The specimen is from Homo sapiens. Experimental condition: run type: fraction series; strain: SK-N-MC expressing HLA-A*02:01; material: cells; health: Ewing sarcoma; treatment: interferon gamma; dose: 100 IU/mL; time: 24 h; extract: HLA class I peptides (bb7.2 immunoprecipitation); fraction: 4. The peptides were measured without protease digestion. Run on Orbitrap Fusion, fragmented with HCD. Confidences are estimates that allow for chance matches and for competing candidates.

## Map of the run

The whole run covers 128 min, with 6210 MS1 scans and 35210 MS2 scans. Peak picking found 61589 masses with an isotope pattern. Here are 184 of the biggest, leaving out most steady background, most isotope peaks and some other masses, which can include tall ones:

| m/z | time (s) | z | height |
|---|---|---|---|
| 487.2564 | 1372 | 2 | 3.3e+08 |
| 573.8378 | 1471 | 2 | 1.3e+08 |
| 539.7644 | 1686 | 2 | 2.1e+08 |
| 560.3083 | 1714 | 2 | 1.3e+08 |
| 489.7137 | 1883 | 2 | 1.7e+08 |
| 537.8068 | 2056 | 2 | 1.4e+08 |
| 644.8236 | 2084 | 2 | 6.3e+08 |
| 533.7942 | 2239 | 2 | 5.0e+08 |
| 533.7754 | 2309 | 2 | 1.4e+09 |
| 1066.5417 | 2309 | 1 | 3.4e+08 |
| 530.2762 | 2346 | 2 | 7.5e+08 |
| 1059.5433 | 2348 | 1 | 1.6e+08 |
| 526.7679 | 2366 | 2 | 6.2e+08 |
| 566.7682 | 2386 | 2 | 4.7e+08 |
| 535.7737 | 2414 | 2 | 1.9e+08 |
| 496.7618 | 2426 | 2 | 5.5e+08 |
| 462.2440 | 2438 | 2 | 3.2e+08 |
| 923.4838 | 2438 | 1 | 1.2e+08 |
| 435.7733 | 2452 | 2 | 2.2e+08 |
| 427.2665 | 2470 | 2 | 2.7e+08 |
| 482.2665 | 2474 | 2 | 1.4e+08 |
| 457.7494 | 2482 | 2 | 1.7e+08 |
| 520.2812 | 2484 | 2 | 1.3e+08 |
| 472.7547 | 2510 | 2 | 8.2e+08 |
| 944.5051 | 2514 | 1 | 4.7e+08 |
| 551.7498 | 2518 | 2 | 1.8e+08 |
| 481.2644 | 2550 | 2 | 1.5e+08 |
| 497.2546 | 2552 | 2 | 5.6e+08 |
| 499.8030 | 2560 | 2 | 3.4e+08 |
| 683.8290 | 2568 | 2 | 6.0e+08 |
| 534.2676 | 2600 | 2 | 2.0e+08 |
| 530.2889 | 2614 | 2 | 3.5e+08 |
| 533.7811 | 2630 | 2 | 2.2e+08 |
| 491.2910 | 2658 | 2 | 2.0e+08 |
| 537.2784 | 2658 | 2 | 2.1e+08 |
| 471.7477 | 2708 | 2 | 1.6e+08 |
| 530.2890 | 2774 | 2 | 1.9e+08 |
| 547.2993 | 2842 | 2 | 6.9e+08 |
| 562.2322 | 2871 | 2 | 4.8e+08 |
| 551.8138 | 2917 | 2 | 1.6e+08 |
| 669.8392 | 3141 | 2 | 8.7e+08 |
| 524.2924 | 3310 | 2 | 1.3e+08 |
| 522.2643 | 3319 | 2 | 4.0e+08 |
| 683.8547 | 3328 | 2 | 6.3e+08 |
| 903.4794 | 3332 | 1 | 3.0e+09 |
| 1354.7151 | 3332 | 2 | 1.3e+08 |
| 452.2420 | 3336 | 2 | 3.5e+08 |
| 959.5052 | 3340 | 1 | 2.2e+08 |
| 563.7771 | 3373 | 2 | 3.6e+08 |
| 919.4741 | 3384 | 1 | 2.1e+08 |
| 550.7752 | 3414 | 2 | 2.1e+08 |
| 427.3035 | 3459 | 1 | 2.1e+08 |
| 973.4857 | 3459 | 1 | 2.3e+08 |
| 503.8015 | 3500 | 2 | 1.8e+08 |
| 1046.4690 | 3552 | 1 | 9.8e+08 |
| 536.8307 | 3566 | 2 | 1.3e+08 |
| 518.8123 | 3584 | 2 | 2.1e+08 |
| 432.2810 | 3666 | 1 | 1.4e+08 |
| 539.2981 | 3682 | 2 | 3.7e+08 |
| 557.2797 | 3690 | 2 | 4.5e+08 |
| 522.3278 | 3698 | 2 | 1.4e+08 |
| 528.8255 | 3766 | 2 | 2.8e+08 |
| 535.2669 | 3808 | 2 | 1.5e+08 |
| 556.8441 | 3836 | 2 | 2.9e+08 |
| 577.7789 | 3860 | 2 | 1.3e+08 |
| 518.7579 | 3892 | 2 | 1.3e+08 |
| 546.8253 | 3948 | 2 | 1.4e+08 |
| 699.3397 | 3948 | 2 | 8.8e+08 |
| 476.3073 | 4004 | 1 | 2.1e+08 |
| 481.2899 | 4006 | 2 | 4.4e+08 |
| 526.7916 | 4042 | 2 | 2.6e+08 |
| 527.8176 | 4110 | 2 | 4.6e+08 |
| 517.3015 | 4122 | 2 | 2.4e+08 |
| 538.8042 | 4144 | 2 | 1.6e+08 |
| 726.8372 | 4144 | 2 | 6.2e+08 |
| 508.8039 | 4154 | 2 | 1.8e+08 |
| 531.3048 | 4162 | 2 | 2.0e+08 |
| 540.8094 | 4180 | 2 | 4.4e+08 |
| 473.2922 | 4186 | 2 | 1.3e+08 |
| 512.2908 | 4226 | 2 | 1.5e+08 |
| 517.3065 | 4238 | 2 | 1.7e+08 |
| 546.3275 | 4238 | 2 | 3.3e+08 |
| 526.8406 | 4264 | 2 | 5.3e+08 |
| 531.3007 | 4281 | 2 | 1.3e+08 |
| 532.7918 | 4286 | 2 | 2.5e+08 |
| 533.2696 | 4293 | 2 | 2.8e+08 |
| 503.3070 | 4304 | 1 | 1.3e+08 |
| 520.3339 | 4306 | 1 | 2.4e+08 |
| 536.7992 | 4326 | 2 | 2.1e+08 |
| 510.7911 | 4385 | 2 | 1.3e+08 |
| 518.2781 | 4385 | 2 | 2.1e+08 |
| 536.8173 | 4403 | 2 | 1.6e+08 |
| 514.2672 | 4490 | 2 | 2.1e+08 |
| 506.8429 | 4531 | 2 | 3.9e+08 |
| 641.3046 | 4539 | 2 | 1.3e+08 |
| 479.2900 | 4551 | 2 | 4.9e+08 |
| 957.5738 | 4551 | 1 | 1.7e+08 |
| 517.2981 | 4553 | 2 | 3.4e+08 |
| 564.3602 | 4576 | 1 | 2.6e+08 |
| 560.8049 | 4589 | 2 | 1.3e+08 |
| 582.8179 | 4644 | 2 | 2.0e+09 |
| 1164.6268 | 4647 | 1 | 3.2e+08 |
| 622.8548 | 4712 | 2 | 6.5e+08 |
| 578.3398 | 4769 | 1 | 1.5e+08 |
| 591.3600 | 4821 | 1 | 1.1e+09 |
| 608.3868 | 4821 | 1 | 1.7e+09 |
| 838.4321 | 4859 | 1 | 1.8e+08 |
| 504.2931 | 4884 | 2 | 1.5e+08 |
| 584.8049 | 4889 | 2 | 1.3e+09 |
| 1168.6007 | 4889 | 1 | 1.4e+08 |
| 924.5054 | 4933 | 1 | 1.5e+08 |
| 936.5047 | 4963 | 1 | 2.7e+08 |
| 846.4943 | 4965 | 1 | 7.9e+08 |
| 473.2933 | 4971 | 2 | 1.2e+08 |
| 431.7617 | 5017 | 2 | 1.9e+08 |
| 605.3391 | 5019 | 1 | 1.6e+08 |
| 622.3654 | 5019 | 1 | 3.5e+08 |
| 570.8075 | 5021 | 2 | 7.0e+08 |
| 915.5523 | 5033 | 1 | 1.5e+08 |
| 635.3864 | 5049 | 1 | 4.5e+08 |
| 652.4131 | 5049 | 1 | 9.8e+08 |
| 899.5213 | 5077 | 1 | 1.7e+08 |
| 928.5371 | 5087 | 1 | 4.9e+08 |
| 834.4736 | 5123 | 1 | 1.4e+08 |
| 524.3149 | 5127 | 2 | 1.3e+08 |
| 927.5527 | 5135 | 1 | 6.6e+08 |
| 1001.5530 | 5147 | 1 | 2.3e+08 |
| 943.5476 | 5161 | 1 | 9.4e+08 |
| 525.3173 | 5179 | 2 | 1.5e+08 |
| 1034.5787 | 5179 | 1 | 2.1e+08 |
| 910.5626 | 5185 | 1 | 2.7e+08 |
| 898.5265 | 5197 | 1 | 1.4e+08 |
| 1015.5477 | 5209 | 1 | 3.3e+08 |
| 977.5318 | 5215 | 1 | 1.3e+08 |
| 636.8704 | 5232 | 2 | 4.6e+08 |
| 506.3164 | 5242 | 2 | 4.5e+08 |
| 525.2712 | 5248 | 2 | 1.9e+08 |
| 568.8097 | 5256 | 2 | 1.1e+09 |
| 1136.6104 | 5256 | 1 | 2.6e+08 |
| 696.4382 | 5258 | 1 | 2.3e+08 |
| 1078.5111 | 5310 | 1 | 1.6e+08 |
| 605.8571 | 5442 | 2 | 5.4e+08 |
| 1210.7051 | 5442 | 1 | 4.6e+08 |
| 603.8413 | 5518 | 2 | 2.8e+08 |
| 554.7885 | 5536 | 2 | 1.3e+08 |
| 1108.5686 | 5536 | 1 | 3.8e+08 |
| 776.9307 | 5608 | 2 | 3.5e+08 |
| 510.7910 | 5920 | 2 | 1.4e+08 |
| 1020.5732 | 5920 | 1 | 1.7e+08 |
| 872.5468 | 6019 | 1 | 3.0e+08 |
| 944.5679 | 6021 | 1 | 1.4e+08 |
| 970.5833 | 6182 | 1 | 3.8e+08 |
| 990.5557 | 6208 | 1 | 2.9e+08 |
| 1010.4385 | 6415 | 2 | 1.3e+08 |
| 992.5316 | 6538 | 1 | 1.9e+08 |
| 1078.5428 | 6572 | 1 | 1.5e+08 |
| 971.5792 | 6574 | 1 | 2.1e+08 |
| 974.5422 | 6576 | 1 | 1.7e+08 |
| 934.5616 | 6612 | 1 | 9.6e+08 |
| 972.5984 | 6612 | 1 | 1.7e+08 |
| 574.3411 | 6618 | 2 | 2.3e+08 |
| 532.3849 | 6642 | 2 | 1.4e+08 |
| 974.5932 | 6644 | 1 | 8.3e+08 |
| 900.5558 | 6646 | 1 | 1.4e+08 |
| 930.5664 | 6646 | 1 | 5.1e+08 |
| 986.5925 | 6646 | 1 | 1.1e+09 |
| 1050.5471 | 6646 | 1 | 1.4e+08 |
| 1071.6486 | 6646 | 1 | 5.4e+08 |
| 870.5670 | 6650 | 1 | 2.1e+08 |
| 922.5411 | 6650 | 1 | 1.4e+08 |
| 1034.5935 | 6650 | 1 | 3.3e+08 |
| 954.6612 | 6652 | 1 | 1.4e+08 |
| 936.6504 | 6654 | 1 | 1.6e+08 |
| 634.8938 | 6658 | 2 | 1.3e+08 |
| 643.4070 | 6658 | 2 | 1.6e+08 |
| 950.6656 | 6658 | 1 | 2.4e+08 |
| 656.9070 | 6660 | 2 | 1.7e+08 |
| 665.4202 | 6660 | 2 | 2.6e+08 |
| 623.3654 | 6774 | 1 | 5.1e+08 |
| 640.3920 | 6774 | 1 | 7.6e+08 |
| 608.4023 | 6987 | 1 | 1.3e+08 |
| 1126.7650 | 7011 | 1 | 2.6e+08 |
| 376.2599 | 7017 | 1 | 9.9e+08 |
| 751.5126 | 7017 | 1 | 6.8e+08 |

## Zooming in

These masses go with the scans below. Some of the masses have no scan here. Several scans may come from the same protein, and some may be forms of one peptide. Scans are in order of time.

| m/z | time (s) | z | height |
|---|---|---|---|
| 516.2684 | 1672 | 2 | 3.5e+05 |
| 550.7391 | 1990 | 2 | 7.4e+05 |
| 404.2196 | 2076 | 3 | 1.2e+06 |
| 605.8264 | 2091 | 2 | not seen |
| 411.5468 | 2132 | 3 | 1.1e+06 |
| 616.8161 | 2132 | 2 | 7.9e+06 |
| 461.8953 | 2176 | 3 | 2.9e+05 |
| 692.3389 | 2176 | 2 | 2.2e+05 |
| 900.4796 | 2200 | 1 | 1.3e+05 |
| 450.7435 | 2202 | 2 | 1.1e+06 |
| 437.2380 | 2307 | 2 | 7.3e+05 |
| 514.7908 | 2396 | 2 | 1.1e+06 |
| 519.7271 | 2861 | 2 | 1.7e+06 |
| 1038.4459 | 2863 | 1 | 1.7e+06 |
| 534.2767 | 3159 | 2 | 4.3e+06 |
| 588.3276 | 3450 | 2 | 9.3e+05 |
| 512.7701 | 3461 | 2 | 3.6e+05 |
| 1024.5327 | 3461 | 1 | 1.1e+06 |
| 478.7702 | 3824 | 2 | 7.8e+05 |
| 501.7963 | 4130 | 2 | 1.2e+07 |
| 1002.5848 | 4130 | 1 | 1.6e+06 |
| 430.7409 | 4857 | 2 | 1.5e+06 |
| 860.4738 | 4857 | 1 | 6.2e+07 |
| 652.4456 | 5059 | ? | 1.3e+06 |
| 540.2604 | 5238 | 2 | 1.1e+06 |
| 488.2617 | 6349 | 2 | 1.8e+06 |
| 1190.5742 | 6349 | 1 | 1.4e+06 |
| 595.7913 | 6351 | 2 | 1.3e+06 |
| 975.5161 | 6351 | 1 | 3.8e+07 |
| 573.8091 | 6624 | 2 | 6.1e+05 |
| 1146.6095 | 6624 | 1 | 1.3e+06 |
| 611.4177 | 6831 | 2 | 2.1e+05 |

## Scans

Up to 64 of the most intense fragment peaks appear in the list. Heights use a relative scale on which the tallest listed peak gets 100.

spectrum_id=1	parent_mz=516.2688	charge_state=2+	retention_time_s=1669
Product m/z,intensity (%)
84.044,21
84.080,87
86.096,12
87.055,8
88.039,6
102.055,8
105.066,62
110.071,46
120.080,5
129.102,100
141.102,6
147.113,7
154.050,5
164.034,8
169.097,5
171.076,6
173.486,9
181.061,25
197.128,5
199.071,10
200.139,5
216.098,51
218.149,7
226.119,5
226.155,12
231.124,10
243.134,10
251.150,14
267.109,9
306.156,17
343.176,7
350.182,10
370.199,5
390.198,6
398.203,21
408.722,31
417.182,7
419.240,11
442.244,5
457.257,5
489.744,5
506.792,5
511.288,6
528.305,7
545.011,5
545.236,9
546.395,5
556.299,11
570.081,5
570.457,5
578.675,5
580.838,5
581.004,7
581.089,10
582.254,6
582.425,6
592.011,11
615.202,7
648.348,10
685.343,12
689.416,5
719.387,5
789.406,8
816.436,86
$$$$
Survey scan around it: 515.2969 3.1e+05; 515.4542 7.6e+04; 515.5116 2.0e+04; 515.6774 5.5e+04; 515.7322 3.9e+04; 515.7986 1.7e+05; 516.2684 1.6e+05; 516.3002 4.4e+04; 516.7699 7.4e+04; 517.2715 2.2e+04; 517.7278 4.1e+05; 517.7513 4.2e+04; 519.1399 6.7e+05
Annotation:
398.203	y3
511.288	y4
648.348	y5
719.387	y6
816.436	y7
408.722	y7(2+)
216.098	b2
243.134	y2-H2O
199.071	b2-NH3
306.156	internal-PAH
419.240	internal-PAHL
556.299	internal-PAHLH
685.343	internal-PAHLHE
84.044	Imm-E-H2O
86.096	Imm-L/I
102.055	Imm-E
110.071	Imm-H
Candidate: SQPAHLHEL [0.99]

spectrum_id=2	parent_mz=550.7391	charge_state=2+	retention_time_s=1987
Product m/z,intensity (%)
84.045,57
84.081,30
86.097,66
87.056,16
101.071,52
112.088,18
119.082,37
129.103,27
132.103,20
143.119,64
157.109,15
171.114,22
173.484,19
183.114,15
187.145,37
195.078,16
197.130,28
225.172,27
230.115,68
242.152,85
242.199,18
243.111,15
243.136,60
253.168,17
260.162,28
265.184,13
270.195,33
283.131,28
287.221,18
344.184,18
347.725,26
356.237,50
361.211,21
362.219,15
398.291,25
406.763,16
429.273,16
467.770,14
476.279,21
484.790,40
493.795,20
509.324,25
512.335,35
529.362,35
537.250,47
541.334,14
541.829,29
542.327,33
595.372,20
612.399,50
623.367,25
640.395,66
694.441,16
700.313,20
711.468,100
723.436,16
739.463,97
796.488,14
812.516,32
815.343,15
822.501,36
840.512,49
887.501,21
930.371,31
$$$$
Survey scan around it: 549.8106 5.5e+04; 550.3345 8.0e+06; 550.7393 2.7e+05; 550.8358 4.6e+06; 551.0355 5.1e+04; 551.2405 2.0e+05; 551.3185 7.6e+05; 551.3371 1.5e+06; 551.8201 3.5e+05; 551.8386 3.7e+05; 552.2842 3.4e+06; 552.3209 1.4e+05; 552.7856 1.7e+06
Annotation:
537.250	y5
700.313	y6
815.343	y7
930.371	y8
171.114	b2
143.119	a2
86.097	Imm-L/I
112.088	Imm-R-NH3
Candidate: GLDDYGARSM[+15.9949] [0.90]
Probable co-eluting peptide: RLKNQVTQL [z=2] - y1 132.103, y2 260.162, b2 270.195, y3 361.211, b3 398.291, b4 512.335, b5 640.395, b6 739.463, b7 840.512

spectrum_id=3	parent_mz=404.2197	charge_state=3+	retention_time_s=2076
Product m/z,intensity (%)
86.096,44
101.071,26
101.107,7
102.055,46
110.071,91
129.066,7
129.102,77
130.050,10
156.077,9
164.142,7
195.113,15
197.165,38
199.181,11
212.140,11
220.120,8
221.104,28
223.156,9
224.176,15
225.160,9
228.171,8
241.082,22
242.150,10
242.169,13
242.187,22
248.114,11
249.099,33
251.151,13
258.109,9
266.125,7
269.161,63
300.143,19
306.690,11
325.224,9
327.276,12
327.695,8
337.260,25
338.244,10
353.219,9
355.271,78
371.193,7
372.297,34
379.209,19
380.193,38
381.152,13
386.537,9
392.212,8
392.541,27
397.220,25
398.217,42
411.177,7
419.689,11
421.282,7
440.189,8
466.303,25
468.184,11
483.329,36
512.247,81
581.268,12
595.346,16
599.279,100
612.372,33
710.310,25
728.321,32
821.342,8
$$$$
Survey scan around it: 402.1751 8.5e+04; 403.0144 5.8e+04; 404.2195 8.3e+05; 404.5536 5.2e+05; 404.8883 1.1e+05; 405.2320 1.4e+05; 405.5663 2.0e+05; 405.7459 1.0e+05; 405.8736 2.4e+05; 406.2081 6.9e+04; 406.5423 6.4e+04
Annotation:
269.161	y2
397.220	y3
512.247	y4
599.279	y5
300.143	y5(2+)
728.321	y6
242.187	b2
355.271	b3
483.329	b4
242.169	b4(2+)
612.372	b5
306.690	b5(2+)
251.151	y2-H2O
379.209	y3-H2O
380.193	y3-NH3
248.114	y4-NH3(2+)
581.268	y5-H2O
710.310	y6-H2O
419.689	y7-H2O(2+)
224.176	b2-H2O
225.160	b2-NH3
337.260	b3-H2O
338.244	b3-NH3
466.303	b4-NH3
595.346	b5-NH3
101.107	a1
327.276	a3
398.217	parent-H2O(3+)
242.150	internal-IQ
258.109	internal-QE
266.125	internal-QH
371.193	internal-IQE
381.152	internal-DQH
468.184	internal-SDQH
86.096	Imm-L/I
101.071	Imm-Q
102.055	Imm-E
110.071	Imm-H
Candidate: KLIQESDQHL [0.99]

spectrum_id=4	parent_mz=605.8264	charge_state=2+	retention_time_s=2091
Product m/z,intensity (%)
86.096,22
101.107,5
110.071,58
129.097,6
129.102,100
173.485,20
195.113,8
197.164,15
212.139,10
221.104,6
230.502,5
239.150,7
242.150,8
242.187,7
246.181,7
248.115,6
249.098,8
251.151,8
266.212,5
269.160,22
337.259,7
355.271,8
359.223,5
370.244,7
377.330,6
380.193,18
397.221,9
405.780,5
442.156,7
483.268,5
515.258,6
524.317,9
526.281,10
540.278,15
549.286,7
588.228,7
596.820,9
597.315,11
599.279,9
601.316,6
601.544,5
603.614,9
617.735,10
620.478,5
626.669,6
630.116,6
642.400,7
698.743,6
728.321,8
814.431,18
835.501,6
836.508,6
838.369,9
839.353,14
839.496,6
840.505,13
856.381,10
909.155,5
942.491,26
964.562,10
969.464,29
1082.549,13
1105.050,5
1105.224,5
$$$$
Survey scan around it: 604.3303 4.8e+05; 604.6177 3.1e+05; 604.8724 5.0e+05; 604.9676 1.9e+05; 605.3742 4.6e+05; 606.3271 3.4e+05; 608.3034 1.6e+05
The same neutral mass as scan 3, in a different charge state and at about the same time. Shared peaks include that scan's b2, b3, y2, y3, y5 and y6.
Annotation:
269.160	y2
397.221	y3
599.279	y5
728.321	y6
856.381	y7
969.464	y8
1082.549	y9
242.187	b2
355.271	b3
814.431	b7
942.491	b8
540.278	b9(2+)
251.151	y2-H2O
380.193	y3-NH3
838.369	y7-H2O
839.353	y7-NH3
337.259	b3-H2O
101.107	a1
596.820	parent-H2O(2+)
597.315	parent-NH3(2+)
242.150	internal-IQ
86.096	Imm-L/I
110.071	Imm-H
Candidate: KLIQESDQHL [0.99]

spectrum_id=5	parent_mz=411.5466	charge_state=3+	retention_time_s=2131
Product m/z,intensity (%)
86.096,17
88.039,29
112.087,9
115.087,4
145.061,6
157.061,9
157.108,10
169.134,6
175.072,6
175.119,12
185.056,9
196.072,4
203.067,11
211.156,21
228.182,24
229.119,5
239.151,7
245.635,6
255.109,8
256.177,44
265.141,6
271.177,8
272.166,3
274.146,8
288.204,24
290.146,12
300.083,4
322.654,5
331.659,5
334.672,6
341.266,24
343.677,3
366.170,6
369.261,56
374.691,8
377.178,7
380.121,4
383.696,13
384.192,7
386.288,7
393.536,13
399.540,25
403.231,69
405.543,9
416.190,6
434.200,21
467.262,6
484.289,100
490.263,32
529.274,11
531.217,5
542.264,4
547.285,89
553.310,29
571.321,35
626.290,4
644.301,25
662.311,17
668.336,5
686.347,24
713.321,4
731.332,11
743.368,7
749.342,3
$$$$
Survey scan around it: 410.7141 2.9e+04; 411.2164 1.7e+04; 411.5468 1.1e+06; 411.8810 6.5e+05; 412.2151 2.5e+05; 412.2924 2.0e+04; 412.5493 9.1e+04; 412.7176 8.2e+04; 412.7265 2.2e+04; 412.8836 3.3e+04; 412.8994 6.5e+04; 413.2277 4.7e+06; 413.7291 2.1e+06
Annotation:
288.204	y2
403.231	y3
490.263	y4
245.635	y4(2+)
547.285	y5
274.146	y5(2+)
662.311	y6
331.659	y6(2+)
749.342	y7
256.177	b2
369.261	b3
484.289	b4
571.321	b5
686.347	b6
343.677	b6(2+)
743.368	b7
271.177	y2-NH3
529.274	y5-H2O
265.141	y5-H2O(2+)
644.301	y6-H2O
322.654	y6-H2O(2+)
731.332	y7-H2O
366.170	y7-H2O(2+)
239.151	b2-NH3
467.262	b4-NH3
553.310	b5-H2O
668.336	b6-H2O
334.672	b6-H2O(2+)
542.264	b10-H2O(2+)
228.182	a2
341.266	a3
405.543	parent-H2O(3+)
145.061	internal-GS
175.072	internal-DS-CO
185.056	internal-DS-H2O
203.067	internal-DS
229.119	internal-LD
416.190	internal-GSDR
86.096	Imm-L/I
88.039	Imm-D
112.087	Imm-R-NH3
Candidate: RVLDSDGSDRL [0.99]

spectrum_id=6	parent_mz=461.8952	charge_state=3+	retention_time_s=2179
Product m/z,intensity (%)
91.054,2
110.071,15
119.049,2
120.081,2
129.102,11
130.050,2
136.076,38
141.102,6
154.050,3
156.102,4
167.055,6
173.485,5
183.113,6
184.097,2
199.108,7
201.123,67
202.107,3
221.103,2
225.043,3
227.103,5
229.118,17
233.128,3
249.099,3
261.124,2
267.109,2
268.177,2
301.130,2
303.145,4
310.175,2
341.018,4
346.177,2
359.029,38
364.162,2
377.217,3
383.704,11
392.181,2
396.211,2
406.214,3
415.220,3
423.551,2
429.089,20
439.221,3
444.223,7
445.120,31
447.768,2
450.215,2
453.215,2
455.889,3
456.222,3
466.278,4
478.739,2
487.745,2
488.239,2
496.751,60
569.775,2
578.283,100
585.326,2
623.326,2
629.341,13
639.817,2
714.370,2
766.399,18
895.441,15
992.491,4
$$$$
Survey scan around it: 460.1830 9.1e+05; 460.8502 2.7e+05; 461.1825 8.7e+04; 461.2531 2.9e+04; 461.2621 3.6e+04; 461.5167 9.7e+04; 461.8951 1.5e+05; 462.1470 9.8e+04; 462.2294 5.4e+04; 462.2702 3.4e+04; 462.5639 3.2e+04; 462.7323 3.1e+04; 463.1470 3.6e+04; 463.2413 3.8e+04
Annotation:
310.175	y2
466.278	y3
629.341	y4
766.399	y5
383.704	y5(2+)
895.441	y6
992.491	y7
496.751	y7(2+)
578.283	y8(2+)
423.551	y9(3+)
229.118	b2
392.181	b3
439.221	y6-H2O(2+)
487.745	y7-H2O(2+)
488.239	y7-NH3(2+)
569.775	y8-NH3(2+)
201.123	a2
455.889	parent-H2O(3+)
456.222	parent-NH3(3+)
199.108	internal-PE-CO
227.103	internal-PE
233.128	internal-YP-CO
249.099	internal-EH-H2O
261.124	internal-YP
267.109	internal-EH
301.130	internal-HY
364.162	internal-PEH
585.326	internal-HYRK
110.071	Imm-H
136.076	Imm-Y
Candidate: DLYPEHYRKY [0.99]

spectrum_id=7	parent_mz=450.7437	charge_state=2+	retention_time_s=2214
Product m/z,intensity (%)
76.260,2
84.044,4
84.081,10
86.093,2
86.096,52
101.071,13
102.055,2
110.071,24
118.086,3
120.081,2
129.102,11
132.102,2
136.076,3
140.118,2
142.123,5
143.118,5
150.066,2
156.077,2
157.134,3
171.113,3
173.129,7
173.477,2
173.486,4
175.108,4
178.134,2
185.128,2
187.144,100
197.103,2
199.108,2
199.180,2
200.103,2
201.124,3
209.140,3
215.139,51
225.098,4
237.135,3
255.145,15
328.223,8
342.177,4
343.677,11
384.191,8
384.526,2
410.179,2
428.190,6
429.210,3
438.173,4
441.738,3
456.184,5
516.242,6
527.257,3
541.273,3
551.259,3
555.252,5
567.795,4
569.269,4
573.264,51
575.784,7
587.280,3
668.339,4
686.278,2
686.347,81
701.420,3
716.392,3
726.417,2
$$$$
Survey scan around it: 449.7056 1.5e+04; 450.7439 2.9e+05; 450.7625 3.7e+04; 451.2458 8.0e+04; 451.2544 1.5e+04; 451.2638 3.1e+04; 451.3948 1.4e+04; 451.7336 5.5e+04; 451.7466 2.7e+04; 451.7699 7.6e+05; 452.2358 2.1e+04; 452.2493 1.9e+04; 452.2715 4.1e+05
Annotation:
118.086	y1
255.145	y2
342.177	y3
429.210	y4
516.242	y5
573.264	y6
686.347	y7
343.677	y7(2+)
215.139	b2
328.223	b3
237.135	y2-H2O
555.252	y6-H2O
668.339	y7-H2O
187.144	a2
441.738	parent-H2O(2+)
143.118	internal-IG-CO
171.113	internal-IG
197.103	internal-SH-CO
225.098	internal-SH
86.096	Imm-L/I
110.071	Imm-H
Candidate: TLIGSSSHV [0.99]

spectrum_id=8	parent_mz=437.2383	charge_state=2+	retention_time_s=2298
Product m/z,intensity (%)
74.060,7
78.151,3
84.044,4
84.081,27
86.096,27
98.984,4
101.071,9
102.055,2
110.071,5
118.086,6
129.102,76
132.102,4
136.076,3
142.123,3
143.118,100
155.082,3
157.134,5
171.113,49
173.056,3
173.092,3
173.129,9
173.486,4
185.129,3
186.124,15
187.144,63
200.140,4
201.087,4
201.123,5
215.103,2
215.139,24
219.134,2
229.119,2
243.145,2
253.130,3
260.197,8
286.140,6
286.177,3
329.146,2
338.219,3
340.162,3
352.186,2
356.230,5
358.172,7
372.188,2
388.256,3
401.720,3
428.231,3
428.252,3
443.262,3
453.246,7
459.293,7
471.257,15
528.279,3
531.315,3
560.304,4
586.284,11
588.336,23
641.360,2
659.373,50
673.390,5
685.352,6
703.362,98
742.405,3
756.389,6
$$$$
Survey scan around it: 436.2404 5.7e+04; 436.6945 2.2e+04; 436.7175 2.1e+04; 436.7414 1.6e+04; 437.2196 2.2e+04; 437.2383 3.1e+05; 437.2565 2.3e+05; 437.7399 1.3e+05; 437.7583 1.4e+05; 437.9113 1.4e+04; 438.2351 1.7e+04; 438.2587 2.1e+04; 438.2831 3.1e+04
Annotation:
118.086	y1
531.315	y5
588.336	y6
703.362	y7
352.186	y7(2+)
401.720	y8(2+)
171.113	b2
286.140	b3
528.279	b6
641.360	b7
756.389	b8
215.103	y2-H2O
685.352	y7-H2O
143.118	a2
428.231	parent-H2O(2+)
173.056	internal-DG
186.124	internal-GK
201.123	internal-LD-CO
229.119	internal-LD
243.145	internal-GGK
329.146	internal-VDGG
356.230	internal-GGKL
358.172	internal-DGGK
84.081	Imm-K-NH3
86.096	Imm-L/I
Candidate: AVDGGKLDV [0.99]
Probable co-eluting peptide: TLAEAGAKI [z=2] - y1 132.102, b2 215.139, y2 260.197, b3 286.177, y4 388.256, y5 459.293, y7 659.373, b8 742.405

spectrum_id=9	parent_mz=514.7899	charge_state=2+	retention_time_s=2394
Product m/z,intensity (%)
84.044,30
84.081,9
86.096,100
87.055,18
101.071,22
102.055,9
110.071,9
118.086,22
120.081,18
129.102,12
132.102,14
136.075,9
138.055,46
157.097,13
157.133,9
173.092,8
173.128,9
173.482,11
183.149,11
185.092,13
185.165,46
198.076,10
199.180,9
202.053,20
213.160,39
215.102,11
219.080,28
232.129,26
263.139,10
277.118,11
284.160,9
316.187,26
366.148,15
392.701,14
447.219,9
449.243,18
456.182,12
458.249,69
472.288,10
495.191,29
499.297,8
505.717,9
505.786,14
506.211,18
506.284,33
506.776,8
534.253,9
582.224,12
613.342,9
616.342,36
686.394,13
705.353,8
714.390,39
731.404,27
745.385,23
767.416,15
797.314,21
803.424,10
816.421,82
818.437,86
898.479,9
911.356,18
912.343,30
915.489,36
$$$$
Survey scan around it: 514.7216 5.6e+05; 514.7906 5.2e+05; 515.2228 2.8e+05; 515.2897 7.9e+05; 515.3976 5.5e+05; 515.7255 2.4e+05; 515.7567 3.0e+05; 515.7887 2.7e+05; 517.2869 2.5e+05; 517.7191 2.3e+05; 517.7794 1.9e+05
Annotation:
132.102	y1
472.288	y4
616.342	y6
745.385	y7
816.421	y8
213.160	b2
449.243	b9(2+)
185.165	a2
505.786	parent-H2O(2+)
84.044	Imm-E-H2O
86.096	Imm-L/I
102.055	Imm-E
Candidate: VLAEGSPRSL [0.98]
Probable co-eluting peptide: AM[+15.9949]FESSQNV [z=2] - y1 118.086, b2 219.080, y2 232.129, b3 366.148, y4 447.219, b4 495.191, y5 534.253, b5 582.224, b7 797.314, b8 911.356

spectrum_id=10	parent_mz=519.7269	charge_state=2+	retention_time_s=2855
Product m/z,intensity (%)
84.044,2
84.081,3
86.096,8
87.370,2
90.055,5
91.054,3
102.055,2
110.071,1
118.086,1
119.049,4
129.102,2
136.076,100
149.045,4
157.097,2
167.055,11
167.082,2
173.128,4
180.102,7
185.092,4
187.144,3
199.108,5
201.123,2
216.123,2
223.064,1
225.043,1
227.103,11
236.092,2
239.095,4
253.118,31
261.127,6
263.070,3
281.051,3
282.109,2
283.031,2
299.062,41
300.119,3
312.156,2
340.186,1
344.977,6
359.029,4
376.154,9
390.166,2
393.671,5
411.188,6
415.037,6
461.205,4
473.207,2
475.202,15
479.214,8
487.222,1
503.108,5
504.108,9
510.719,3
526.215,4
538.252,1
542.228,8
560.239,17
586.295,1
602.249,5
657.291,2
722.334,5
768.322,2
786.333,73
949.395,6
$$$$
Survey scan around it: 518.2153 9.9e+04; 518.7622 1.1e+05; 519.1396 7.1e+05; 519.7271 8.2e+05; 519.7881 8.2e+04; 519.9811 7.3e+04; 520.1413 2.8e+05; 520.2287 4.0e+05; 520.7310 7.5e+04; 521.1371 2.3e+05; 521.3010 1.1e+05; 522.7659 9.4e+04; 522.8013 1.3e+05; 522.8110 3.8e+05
Annotation:
90.055	y1
253.118	y2
479.214	y4
261.127	b2
376.154	b3
473.207	b4
560.239	b5
657.291	b6
786.333	b7
949.395	b8
461.205	y4-H2O
312.156	b3-CH4SO
542.228	b5-H2O
722.334	b7-CH4SO
768.322	b7-H2O
510.719	parent-H2O(2+)
157.097	internal-PS-CO
167.082	internal-PS-H2O
185.092	internal-PS
199.108	internal-PE-CO
227.103	internal-PE
263.070	internal-M[+15.9949]D
282.109	internal-DPS-H2O
300.119	internal-DPS
390.166	internal-PEY
411.188	internal-PSPE
84.044	Imm-E-H2O
86.096	Imm-L/I
102.055	Imm-E
136.076	Imm-Y
Candidate: LM[+15.9949]DPSPEYA [0.99]

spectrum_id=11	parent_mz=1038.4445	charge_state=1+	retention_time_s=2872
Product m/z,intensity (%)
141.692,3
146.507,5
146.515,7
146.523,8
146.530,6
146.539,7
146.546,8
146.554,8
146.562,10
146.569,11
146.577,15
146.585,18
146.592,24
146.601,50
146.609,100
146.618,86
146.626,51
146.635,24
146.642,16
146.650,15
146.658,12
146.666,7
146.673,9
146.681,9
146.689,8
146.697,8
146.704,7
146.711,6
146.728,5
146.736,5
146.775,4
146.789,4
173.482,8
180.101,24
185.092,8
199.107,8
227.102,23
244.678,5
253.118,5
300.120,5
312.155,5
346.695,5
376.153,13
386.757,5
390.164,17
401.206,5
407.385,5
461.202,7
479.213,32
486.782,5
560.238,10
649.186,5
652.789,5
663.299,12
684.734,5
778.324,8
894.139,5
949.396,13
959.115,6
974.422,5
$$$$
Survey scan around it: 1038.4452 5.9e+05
The same neutral mass as scan 10, in a different charge state and at about the same time. Recurring here: scan 10's b3, b5, b8, y2 and y4.
Annotation:
253.118	y2
479.213	y4
663.299	y6
778.324	y7
376.153	b3
560.238	b5
949.396	b8
461.202	y4-H2O
312.155	b3-CH4SO
Candidate: LM[+15.9949]DPSPEYA [0.90]

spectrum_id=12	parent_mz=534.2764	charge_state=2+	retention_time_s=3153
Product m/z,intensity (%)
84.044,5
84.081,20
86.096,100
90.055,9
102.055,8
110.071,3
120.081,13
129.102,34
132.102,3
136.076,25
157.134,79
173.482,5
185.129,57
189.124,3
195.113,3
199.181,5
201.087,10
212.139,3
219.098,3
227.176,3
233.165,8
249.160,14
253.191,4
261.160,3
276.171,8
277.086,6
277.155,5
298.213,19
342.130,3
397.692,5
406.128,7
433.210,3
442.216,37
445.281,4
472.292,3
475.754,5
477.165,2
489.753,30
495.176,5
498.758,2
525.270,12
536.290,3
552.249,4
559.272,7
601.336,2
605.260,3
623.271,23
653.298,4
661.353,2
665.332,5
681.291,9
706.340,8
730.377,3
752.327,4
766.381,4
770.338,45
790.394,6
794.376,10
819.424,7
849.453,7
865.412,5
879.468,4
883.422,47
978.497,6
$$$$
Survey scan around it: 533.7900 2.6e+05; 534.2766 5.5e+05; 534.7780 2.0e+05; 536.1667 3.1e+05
Annotation:
90.055	y1
219.098	y2
495.176	y4
623.271	y5
770.338	y6
883.422	y7
442.216	y7(2+)
498.758	y8(2+)
185.129	b2
298.213	b3
445.281	b4
849.453	b7
978.497	b8
489.753	b8(2+)
201.087	y2-H2O
477.165	y4-H2O
559.272	y5-CH4SO
605.260	y5-H2O
706.340	y6-CH4SO
752.327	y6-H2O
819.424	y7-CH4SO
865.412	y7-H2O
433.210	y7-H2O(2+)
157.134	a2
525.270	parent-H2O(2+)
199.181	internal-LL-CO
227.176	internal-LL
233.165	internal-LF-CO
261.160	internal-LF
276.171	internal-FK
277.086	internal-M[+15.9949]E
406.128	internal-M[+15.9949]EE
536.290	internal-LFKM[+15.9949]
552.249	internal-FKM[+15.9949]E
84.044	Imm-E-H2O
84.081	Imm-K-NH3
86.096	Imm-L/I
102.055	Imm-E
120.081	Imm-F
Candidate: ALLFKM[+15.9949]EEA [0.99]

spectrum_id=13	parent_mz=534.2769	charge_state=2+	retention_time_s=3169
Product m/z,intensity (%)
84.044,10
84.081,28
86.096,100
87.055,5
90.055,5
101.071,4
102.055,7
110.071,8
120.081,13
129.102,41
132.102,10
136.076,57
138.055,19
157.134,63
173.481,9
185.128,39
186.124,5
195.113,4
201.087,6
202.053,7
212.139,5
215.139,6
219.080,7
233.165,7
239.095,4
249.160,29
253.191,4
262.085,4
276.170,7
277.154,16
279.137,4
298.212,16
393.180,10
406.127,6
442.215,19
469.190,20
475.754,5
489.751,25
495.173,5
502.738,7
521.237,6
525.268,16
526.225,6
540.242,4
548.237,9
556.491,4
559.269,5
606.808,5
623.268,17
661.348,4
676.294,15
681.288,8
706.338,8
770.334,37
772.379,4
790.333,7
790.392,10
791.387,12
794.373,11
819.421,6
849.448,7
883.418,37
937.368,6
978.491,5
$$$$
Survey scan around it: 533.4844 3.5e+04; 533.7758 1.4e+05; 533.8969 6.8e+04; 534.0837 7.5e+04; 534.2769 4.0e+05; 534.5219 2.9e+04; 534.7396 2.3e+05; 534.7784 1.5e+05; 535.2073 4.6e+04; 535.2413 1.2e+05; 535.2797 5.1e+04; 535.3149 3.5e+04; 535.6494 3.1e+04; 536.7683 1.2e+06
Same precursor as scan 12 and at about the same time. Recurring here: scan 12's b8, b8(2+), y1, y4, y5, y6, y7 and y7(2+).
Annotation:
90.055	y1
495.173	y4
623.268	y5
770.334	y6
883.418	y7
442.215	y7(2+)
185.128	b2
298.212	b3
849.448	b7
978.491	b8
489.751	b8(2+)
201.087	y2-H2O
559.269	y5-CH4SO
706.338	y6-CH4SO
819.421	y7-CH4SO
157.134	a2
525.268	parent-H2O(2+)
276.170	internal-FK
406.127	internal-M[+15.9949]EE
84.044	Imm-E-H2O
84.081	Imm-K-NH3
86.096	Imm-L/I
102.055	Imm-E
120.081	Imm-F
Candidate: ALLFKM[+15.9949]EEA [0.99]

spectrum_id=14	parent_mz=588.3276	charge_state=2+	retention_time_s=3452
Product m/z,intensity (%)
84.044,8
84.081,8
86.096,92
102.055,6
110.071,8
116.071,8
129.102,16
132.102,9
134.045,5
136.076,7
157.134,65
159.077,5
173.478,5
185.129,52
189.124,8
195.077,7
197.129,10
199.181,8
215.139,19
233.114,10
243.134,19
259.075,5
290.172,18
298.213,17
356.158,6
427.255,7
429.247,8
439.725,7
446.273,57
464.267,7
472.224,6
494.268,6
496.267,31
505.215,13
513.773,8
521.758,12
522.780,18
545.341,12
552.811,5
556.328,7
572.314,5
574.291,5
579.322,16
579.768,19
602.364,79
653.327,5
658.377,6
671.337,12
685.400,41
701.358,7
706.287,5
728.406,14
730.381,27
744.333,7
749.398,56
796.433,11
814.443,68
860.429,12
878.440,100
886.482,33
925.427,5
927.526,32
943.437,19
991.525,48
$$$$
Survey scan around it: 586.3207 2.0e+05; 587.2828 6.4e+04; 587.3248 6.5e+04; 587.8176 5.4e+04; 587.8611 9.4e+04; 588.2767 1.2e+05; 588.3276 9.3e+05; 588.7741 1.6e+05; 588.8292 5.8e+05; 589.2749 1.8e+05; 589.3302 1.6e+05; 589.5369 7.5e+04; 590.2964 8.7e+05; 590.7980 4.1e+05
Annotation:
132.102	y1
189.124	y2
290.172	y3
446.273	y4
545.341	y5
602.364	y6
749.398	y7
878.440	y8
439.725	y8(2+)
991.525	y9
496.267	y9(2+)
552.811	y10(2+)
185.129	b2
298.213	b3
427.255	b4
574.291	b5
730.381	b7
886.482	b8
494.268	b9(2+)
522.780	b10(2+)
429.247	y4-NH3
685.400	y7-CH4SO
814.443	y8-CH4SO
860.429	y8-H2O
927.526	y9-CH4SO
464.267	y9-CH4SO(2+)
513.773	b10-H2O(2+)
157.134	a2
556.328	parent-CH4SO(2+)
579.322	parent-H2O(2+)
159.077	internal-TG
215.139	internal-IE-CO
243.134	internal-IE
84.044	Imm-E-H2O
86.096	Imm-L/I
102.055	Imm-E
Candidate: ALIEM[+15.9949]GVRTGL [0.99]

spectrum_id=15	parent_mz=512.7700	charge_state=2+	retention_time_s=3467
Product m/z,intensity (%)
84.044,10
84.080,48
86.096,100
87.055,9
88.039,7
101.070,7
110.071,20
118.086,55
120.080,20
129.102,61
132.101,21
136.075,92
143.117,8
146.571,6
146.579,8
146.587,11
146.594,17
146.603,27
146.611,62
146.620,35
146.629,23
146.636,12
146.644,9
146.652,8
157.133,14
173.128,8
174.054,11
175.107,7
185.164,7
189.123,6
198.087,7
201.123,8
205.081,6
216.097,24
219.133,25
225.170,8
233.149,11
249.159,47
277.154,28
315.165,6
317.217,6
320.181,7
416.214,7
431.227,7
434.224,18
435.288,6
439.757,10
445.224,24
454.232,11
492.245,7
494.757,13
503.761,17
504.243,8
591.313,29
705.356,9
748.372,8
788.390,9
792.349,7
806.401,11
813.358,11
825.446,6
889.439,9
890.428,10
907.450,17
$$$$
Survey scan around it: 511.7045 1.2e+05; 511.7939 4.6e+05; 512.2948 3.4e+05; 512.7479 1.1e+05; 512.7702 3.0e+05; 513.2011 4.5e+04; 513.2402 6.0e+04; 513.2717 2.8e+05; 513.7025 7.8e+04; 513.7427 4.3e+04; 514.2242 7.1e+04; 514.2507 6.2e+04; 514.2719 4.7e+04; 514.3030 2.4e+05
Annotation:
118.086	y1
219.133	y2
320.181	y3
434.224	y4
277.154	b2
492.245	b4
591.313	b5
705.356	b6
806.401	b7
907.450	b8
201.123	y2-H2O
416.214	y4-H2O
788.390	b7-H2O
889.439	b8-H2O
890.428	b8-NH3
249.159	a2
503.761	parent-H2O(2+)
198.087	internal-TN-H2O
216.097	internal-TN
315.165	internal-TNV
86.096	Imm-L/I
87.055	Imm-N
136.075	Imm-Y
Candidate: YLTNVNTTV [0.99]

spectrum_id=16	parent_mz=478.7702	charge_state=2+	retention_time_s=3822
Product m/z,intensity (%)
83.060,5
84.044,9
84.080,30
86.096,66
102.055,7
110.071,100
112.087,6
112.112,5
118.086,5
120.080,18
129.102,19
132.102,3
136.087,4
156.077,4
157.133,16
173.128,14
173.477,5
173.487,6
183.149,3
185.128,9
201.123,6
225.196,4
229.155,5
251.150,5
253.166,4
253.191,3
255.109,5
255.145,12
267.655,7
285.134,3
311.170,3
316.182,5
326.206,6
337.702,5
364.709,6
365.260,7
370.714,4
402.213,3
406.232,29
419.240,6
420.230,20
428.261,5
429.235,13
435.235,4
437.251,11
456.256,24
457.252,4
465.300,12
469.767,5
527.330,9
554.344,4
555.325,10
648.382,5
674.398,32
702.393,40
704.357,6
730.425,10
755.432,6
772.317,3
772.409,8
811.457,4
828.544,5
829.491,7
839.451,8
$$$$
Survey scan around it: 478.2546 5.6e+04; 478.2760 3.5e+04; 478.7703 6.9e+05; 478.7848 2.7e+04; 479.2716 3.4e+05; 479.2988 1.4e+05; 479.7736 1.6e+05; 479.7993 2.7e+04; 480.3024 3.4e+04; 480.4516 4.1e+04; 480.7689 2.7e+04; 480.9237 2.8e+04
Annotation:
118.086	y1
255.145	y2
402.213	y3
772.409	y6
185.128	b2
456.256	b4
555.325	b5
702.393	b6
839.451	b7
420.230	b7(2+)
157.133	a2
428.261	a4
527.330	a5
674.398	a6
811.457	a7
469.767	parent-H2O(2+)
285.134	internal-FH
86.096	Imm-L/I
110.071	Imm-H
112.087	Imm-R-NH3
120.080	Imm-F
Candidate: ALDRVFHV [0.99]

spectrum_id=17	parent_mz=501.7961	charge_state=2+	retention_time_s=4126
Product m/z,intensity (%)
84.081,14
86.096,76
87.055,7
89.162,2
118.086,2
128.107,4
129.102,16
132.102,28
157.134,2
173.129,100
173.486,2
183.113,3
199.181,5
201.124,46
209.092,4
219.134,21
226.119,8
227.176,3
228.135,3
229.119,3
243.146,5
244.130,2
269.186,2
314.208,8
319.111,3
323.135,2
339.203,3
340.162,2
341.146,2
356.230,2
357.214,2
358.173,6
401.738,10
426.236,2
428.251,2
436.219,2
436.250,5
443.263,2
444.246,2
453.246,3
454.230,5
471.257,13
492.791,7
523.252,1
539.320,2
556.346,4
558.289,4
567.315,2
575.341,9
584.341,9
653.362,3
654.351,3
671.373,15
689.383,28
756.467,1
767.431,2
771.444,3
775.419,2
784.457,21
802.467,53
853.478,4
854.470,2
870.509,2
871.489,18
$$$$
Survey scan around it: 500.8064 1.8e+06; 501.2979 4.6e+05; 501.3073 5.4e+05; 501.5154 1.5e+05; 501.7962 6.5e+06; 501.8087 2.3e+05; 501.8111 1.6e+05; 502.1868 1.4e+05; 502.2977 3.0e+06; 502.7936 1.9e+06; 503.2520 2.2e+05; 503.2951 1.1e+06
Annotation:
132.102	y1
219.134	y2
575.341	y5
689.383	y6
802.467	y7
401.738	y7(2+)
201.124	b2
314.208	b3
428.251	b4
556.346	b5
671.373	b6
784.457	b7
871.489	b8
436.250	b8(2+)
183.113	b2-H2O
539.320	b5-NH3
653.362	b6-H2O
654.351	b6-NH3
767.431	b7-NH3
853.478	b8-H2O
854.470	b8-NH3
173.129	a2
756.467	a7
492.791	parent-H2O(2+)
199.181	internal-LL-CO
227.176	internal-LL
228.135	internal-LN
229.119	internal-DL
243.146	internal-NK
244.130	internal-KD
356.230	internal-LNK
357.214	internal-KDL
358.173	internal-NKD
444.246	internal-KDLS
471.257	internal-LNKD
84.081	Imm-K-NH3
86.096	Imm-L/I
87.055	Imm-N
Candidate: SLLNKDLSL [0.99]

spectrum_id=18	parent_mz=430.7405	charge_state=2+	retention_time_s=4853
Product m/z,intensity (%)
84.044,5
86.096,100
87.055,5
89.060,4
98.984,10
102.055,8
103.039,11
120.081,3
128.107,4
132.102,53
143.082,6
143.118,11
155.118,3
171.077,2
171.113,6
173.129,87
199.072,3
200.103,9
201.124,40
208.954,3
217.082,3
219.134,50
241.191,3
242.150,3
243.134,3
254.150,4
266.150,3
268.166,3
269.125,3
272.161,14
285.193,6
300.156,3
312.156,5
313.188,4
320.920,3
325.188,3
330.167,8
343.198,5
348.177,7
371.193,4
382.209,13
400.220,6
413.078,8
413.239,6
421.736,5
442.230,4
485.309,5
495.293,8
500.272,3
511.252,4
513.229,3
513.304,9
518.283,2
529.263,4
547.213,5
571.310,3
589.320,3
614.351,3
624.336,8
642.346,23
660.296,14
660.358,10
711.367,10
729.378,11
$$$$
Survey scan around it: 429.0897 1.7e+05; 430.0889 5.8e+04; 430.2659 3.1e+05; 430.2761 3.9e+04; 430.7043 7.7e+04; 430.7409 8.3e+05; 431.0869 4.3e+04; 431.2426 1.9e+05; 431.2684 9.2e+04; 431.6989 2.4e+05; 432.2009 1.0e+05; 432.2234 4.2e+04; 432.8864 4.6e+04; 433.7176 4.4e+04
Annotation:
132.102	y1
219.134	y2
348.177	y3
518.283	y5
589.320	y6
660.358	y7
201.124	b2
272.161	b3
343.198	b4
400.220	b5
513.304	b6
642.346	b7
729.378	b8
330.167	y3-H2O
500.272	y5-H2O
571.310	y6-H2O
254.150	b3-H2O
325.188	b4-H2O
382.209	b5-H2O
495.293	b6-H2O
624.336	b7-H2O
711.367	b8-H2O
173.129	a2
485.309	a6
614.351	a7
421.736	parent-H2O(2+)
143.082	internal-AA
143.118	internal-GL-CO
171.113	internal-GL
199.072	internal-ES-H2O
200.103	internal-AAG
217.082	internal-ES
242.150	internal-AGL
243.134	internal-LE
300.156	internal-GLE
313.188	internal-LAAG
371.193	internal-AGLE
84.044	Imm-E-H2O
86.096	Imm-L/I
102.055	Imm-E
Candidate: SLAAGLESL [0.99]

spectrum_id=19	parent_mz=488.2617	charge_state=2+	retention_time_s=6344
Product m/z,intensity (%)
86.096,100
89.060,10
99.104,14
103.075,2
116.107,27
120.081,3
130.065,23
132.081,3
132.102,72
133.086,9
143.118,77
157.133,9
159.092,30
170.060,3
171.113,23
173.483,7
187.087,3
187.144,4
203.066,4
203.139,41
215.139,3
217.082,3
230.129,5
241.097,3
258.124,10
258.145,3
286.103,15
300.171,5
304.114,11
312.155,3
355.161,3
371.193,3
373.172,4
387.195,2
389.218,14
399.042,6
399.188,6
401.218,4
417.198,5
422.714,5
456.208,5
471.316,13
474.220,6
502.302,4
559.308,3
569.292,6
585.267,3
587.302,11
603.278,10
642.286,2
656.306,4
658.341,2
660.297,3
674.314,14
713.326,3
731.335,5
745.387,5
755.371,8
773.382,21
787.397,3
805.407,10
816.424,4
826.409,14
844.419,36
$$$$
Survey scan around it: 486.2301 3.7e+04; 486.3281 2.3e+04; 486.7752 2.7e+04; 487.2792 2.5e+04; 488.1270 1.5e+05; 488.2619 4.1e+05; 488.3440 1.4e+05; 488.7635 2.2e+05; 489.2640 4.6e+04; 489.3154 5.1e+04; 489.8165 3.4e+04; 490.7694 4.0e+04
Annotation:
132.102	y1
203.139	y2
389.218	y3
502.302	y4
805.407	y7
171.113	b2
258.145	b3
373.172	b4
474.220	b5
587.302	b6
773.382	b7
844.419	b8
787.397	y7-H2O
355.161	b4-H2O
456.208	b5-H2O
569.292	b6-H2O
755.371	b7-H2O
826.409	b8-H2O
143.118	a2
559.308	a6
745.387	a7
816.424	a8
187.144	internal-TL-CO
203.066	internal-SD
215.139	internal-TL
217.082	internal-DT
230.129	internal-WA-CO
258.124	internal-WA
286.103	internal-SDT-H2O
300.171	internal-LW
304.114	internal-SDT
401.218	internal-TLW
417.198	internal-ISDT
86.096	Imm-L/I
159.092	Imm-W
Candidate: GISDTLWAI [0.99]

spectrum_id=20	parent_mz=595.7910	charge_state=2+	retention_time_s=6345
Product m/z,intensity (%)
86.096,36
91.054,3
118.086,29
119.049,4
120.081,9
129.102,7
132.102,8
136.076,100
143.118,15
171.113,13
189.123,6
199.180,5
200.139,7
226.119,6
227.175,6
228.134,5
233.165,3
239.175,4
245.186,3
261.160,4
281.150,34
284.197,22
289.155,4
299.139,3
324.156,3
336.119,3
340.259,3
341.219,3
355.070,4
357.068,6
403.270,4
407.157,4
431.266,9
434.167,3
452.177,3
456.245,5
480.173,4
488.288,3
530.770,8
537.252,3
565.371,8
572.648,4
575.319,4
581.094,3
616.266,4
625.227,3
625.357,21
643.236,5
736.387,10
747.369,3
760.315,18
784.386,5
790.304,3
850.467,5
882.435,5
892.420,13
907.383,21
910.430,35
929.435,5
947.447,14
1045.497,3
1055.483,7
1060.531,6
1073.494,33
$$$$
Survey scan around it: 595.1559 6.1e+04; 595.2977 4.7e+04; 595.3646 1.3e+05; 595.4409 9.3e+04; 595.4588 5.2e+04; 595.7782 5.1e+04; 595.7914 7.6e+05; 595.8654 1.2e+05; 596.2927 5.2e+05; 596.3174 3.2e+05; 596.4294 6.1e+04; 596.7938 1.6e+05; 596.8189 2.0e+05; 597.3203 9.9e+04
Annotation:
118.086	y1
281.150	y2
616.266	y5
760.315	y7
907.383	y8
171.113	b2
284.197	b3
431.266	b4
488.288	b5
575.319	b6
747.369	b8
910.430	b9
1073.494	b10
892.420	b9-H2O
1055.483	b10-H2O
143.118	a2
403.270	a4
882.435	a9
1045.497	a10
199.180	internal-LL-CO
227.175	internal-LL
233.165	internal-LF-CO
261.160	internal-LF
336.119	internal-DGY
407.157	internal-FGSD
86.096	Imm-L/I
120.081	Imm-F
136.076	Imm-Y
Candidate: GLLFGSDGYYV [0.99]
Probable co-eluting peptide: NLLDPGSSYLL [z=2] - y1 132.102, b2 228.134, y2 245.186, b3 341.219, b4 456.245, y7 736.387, b8 784.386, b9 947.447, b10 1060.531

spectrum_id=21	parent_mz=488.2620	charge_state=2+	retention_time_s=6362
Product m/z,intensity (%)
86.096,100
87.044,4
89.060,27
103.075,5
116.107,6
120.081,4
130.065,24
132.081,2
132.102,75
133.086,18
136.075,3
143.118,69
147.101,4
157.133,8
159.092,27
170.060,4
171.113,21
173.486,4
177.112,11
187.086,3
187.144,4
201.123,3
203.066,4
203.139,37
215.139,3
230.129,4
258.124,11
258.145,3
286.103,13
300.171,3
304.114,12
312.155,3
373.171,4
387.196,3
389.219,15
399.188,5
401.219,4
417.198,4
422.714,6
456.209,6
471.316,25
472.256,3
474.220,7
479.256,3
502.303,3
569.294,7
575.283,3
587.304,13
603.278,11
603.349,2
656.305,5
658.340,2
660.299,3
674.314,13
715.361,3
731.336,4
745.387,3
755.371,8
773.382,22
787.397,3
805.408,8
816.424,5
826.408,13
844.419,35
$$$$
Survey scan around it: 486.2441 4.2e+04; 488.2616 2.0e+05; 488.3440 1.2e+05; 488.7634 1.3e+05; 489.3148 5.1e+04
Same precursor as scan 19 and at about the same time. The peaks in common include scan 19's b6, b7, b8, y1, y2, y3, y4 and y7.
Annotation:
132.102	y1
203.139	y2
389.219	y3
502.303	y4
603.349	y5
805.408	y7
171.113	b2
258.145	b3
373.171	b4
474.220	b5
587.304	b6
773.382	b7
844.419	b8
787.397	y7-H2O
456.209	b5-H2O
569.294	b6-H2O
755.371	b7-H2O
826.408	b8-H2O
143.118	a2
745.387	a7
816.424	a8
479.256	parent-H2O(2+)
187.144	internal-TL-CO
201.123	internal-IS
203.066	internal-SD
215.139	internal-TL
230.129	internal-WA-CO
258.124	internal-WA
286.103	internal-SDT-H2O
300.171	internal-LW
304.114	internal-SDT
401.219	internal-TLW
417.198	internal-ISDT
472.256	internal-TLWA
86.096	Imm-L/I
159.092	Imm-W
Candidate: GISDTLWAI [0.99]

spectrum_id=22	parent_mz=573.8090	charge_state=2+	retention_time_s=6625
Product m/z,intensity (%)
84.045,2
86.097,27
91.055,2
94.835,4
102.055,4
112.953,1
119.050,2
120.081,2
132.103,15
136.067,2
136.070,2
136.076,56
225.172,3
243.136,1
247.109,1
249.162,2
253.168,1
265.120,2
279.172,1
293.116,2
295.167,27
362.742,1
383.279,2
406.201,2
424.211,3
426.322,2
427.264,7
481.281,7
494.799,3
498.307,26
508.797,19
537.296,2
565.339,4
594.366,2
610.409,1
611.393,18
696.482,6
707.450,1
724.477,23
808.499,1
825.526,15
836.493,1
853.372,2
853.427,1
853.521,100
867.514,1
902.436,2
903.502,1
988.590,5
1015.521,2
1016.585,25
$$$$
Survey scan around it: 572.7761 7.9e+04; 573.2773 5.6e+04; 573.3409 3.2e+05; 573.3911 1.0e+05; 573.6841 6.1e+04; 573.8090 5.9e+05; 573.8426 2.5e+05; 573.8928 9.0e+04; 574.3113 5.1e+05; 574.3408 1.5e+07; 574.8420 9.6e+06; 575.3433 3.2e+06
Annotation:
132.103	y1
537.296	y4
902.436	b7
1015.521	b8
84.045	Imm-E-H2O
86.097	Imm-L/I
102.055	Imm-E
136.076	Imm-Y
Candidate: ALYVYEYLL [0.90]

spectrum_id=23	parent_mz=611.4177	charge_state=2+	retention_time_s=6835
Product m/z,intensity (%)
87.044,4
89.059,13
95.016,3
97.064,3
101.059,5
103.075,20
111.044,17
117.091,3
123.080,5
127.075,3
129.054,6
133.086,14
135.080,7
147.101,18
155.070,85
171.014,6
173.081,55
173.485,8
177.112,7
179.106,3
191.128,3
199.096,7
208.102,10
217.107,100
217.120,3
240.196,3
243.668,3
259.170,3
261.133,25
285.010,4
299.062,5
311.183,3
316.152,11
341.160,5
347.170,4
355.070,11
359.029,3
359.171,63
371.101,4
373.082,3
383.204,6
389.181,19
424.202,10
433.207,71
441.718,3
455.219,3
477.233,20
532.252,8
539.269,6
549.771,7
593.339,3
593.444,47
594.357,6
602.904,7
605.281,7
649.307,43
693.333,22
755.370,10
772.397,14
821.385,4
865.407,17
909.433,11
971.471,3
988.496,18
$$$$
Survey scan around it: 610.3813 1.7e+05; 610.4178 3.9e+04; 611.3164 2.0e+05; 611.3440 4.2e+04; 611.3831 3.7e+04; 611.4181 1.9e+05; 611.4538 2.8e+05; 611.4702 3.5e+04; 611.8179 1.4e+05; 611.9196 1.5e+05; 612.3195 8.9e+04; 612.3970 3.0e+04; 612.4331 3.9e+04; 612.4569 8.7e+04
Annotation: no assignments
Candidate: no confident match

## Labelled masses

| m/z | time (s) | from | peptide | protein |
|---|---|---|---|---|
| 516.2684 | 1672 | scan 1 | SQPAHLHEL | HERC1 |
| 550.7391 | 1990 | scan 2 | GLDDYGARSM[+15.9949] | BAIAP2 |
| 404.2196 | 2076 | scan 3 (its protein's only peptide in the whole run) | KLIQESDQHL | TCERG1 (rests on one peptide) |
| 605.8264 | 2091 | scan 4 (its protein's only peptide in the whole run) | KLIQESDQHL | TCERG1 (rests on one peptide) |
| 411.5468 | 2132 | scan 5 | RVLDSDGSDRL | BAIAP2 |
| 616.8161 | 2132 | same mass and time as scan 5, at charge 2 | RVLDSDGSDRL | BAIAP2 |
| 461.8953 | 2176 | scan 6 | DLYPEHYRKY | DNMT1 |
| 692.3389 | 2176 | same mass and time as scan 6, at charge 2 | DLYPEHYRKY | DNMT1 |
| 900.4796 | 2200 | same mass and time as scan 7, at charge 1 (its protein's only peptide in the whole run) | TLIGSSSHV | NBPF1 (or a close relative) (rests on one peptide) |
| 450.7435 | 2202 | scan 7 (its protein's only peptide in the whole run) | TLIGSSSHV | NBPF1 (or a close relative) (rests on one peptide) |
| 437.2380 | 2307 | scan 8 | AVDGGKLDV | BCAP31 |
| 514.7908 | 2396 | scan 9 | VLAEGSPRSL | ZNF410 |
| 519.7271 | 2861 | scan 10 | LM[+15.9949]DPSPEYA | DNMT1 |
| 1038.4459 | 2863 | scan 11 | LM[+15.9949]DPSPEYA | DNMT1 |
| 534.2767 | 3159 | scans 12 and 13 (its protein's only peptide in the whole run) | ALLFKM[+15.9949]EEA | SCAF1 (rests on one peptide) |
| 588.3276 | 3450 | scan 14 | ALIEM[+15.9949]GVRTGL | HERC1 |
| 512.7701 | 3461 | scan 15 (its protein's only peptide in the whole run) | YLTNVNTTV | STAG2 (rests on one peptide) |
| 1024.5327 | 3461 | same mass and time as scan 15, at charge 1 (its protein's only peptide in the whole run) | YLTNVNTTV | STAG2 (rests on one peptide) |
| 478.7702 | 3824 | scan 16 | ALDRVFHV | TRIP6 |
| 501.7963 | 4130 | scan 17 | SLLNKDLSL | DNMT1 |
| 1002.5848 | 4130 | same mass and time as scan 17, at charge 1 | SLLNKDLSL | DNMT1 |
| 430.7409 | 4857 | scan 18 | SLAAGLESL | HERC1 |
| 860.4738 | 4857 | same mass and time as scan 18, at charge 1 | SLAAGLESL | HERC1 |
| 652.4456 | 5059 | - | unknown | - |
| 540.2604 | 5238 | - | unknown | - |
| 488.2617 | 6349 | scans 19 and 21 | GISDTLWAI | DNMT1 |
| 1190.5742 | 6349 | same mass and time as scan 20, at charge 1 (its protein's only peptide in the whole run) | GLLFGSDGYYV | YIF1A (rests on one peptide) |
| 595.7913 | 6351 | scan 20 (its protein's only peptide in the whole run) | GLLFGSDGYYV | YIF1A (rests on one peptide) |
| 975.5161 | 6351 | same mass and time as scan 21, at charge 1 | GISDTLWAI | DNMT1 |
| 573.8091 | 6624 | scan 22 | ALYVYEYLL | SSBP2 (or a close relative) |
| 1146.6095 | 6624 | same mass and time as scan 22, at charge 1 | ALYVYEYLL | SSBP2 (or a close relative) |
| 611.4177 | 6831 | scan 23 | unknown | - |

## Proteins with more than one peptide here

- Scans 1, 14 and 18: 3 peptides of Probable E3 ubiquitin-protein ligase HERC1 (HERC1, Q15751). These scans cover residues 156-166, 980-988 and 3205-3213 of its 4861 residues.
- Scans 2 and 5: 2 peptides of BAR/IMD domain-containing adapter protein 2 (BAIAP2, Q9UQB8). These scans cover residues 433-443 and 501-510 of its 552 residues.
- Scans 6, 10, 11, 17, 19 and 21: 4 peptides of DNA (cytosine-5)-methyltransferase 1 (DNMT1, P26358). These scans cover residues 84-92, 488-496, 967-976 and 1159-1167 of its 1616 residues.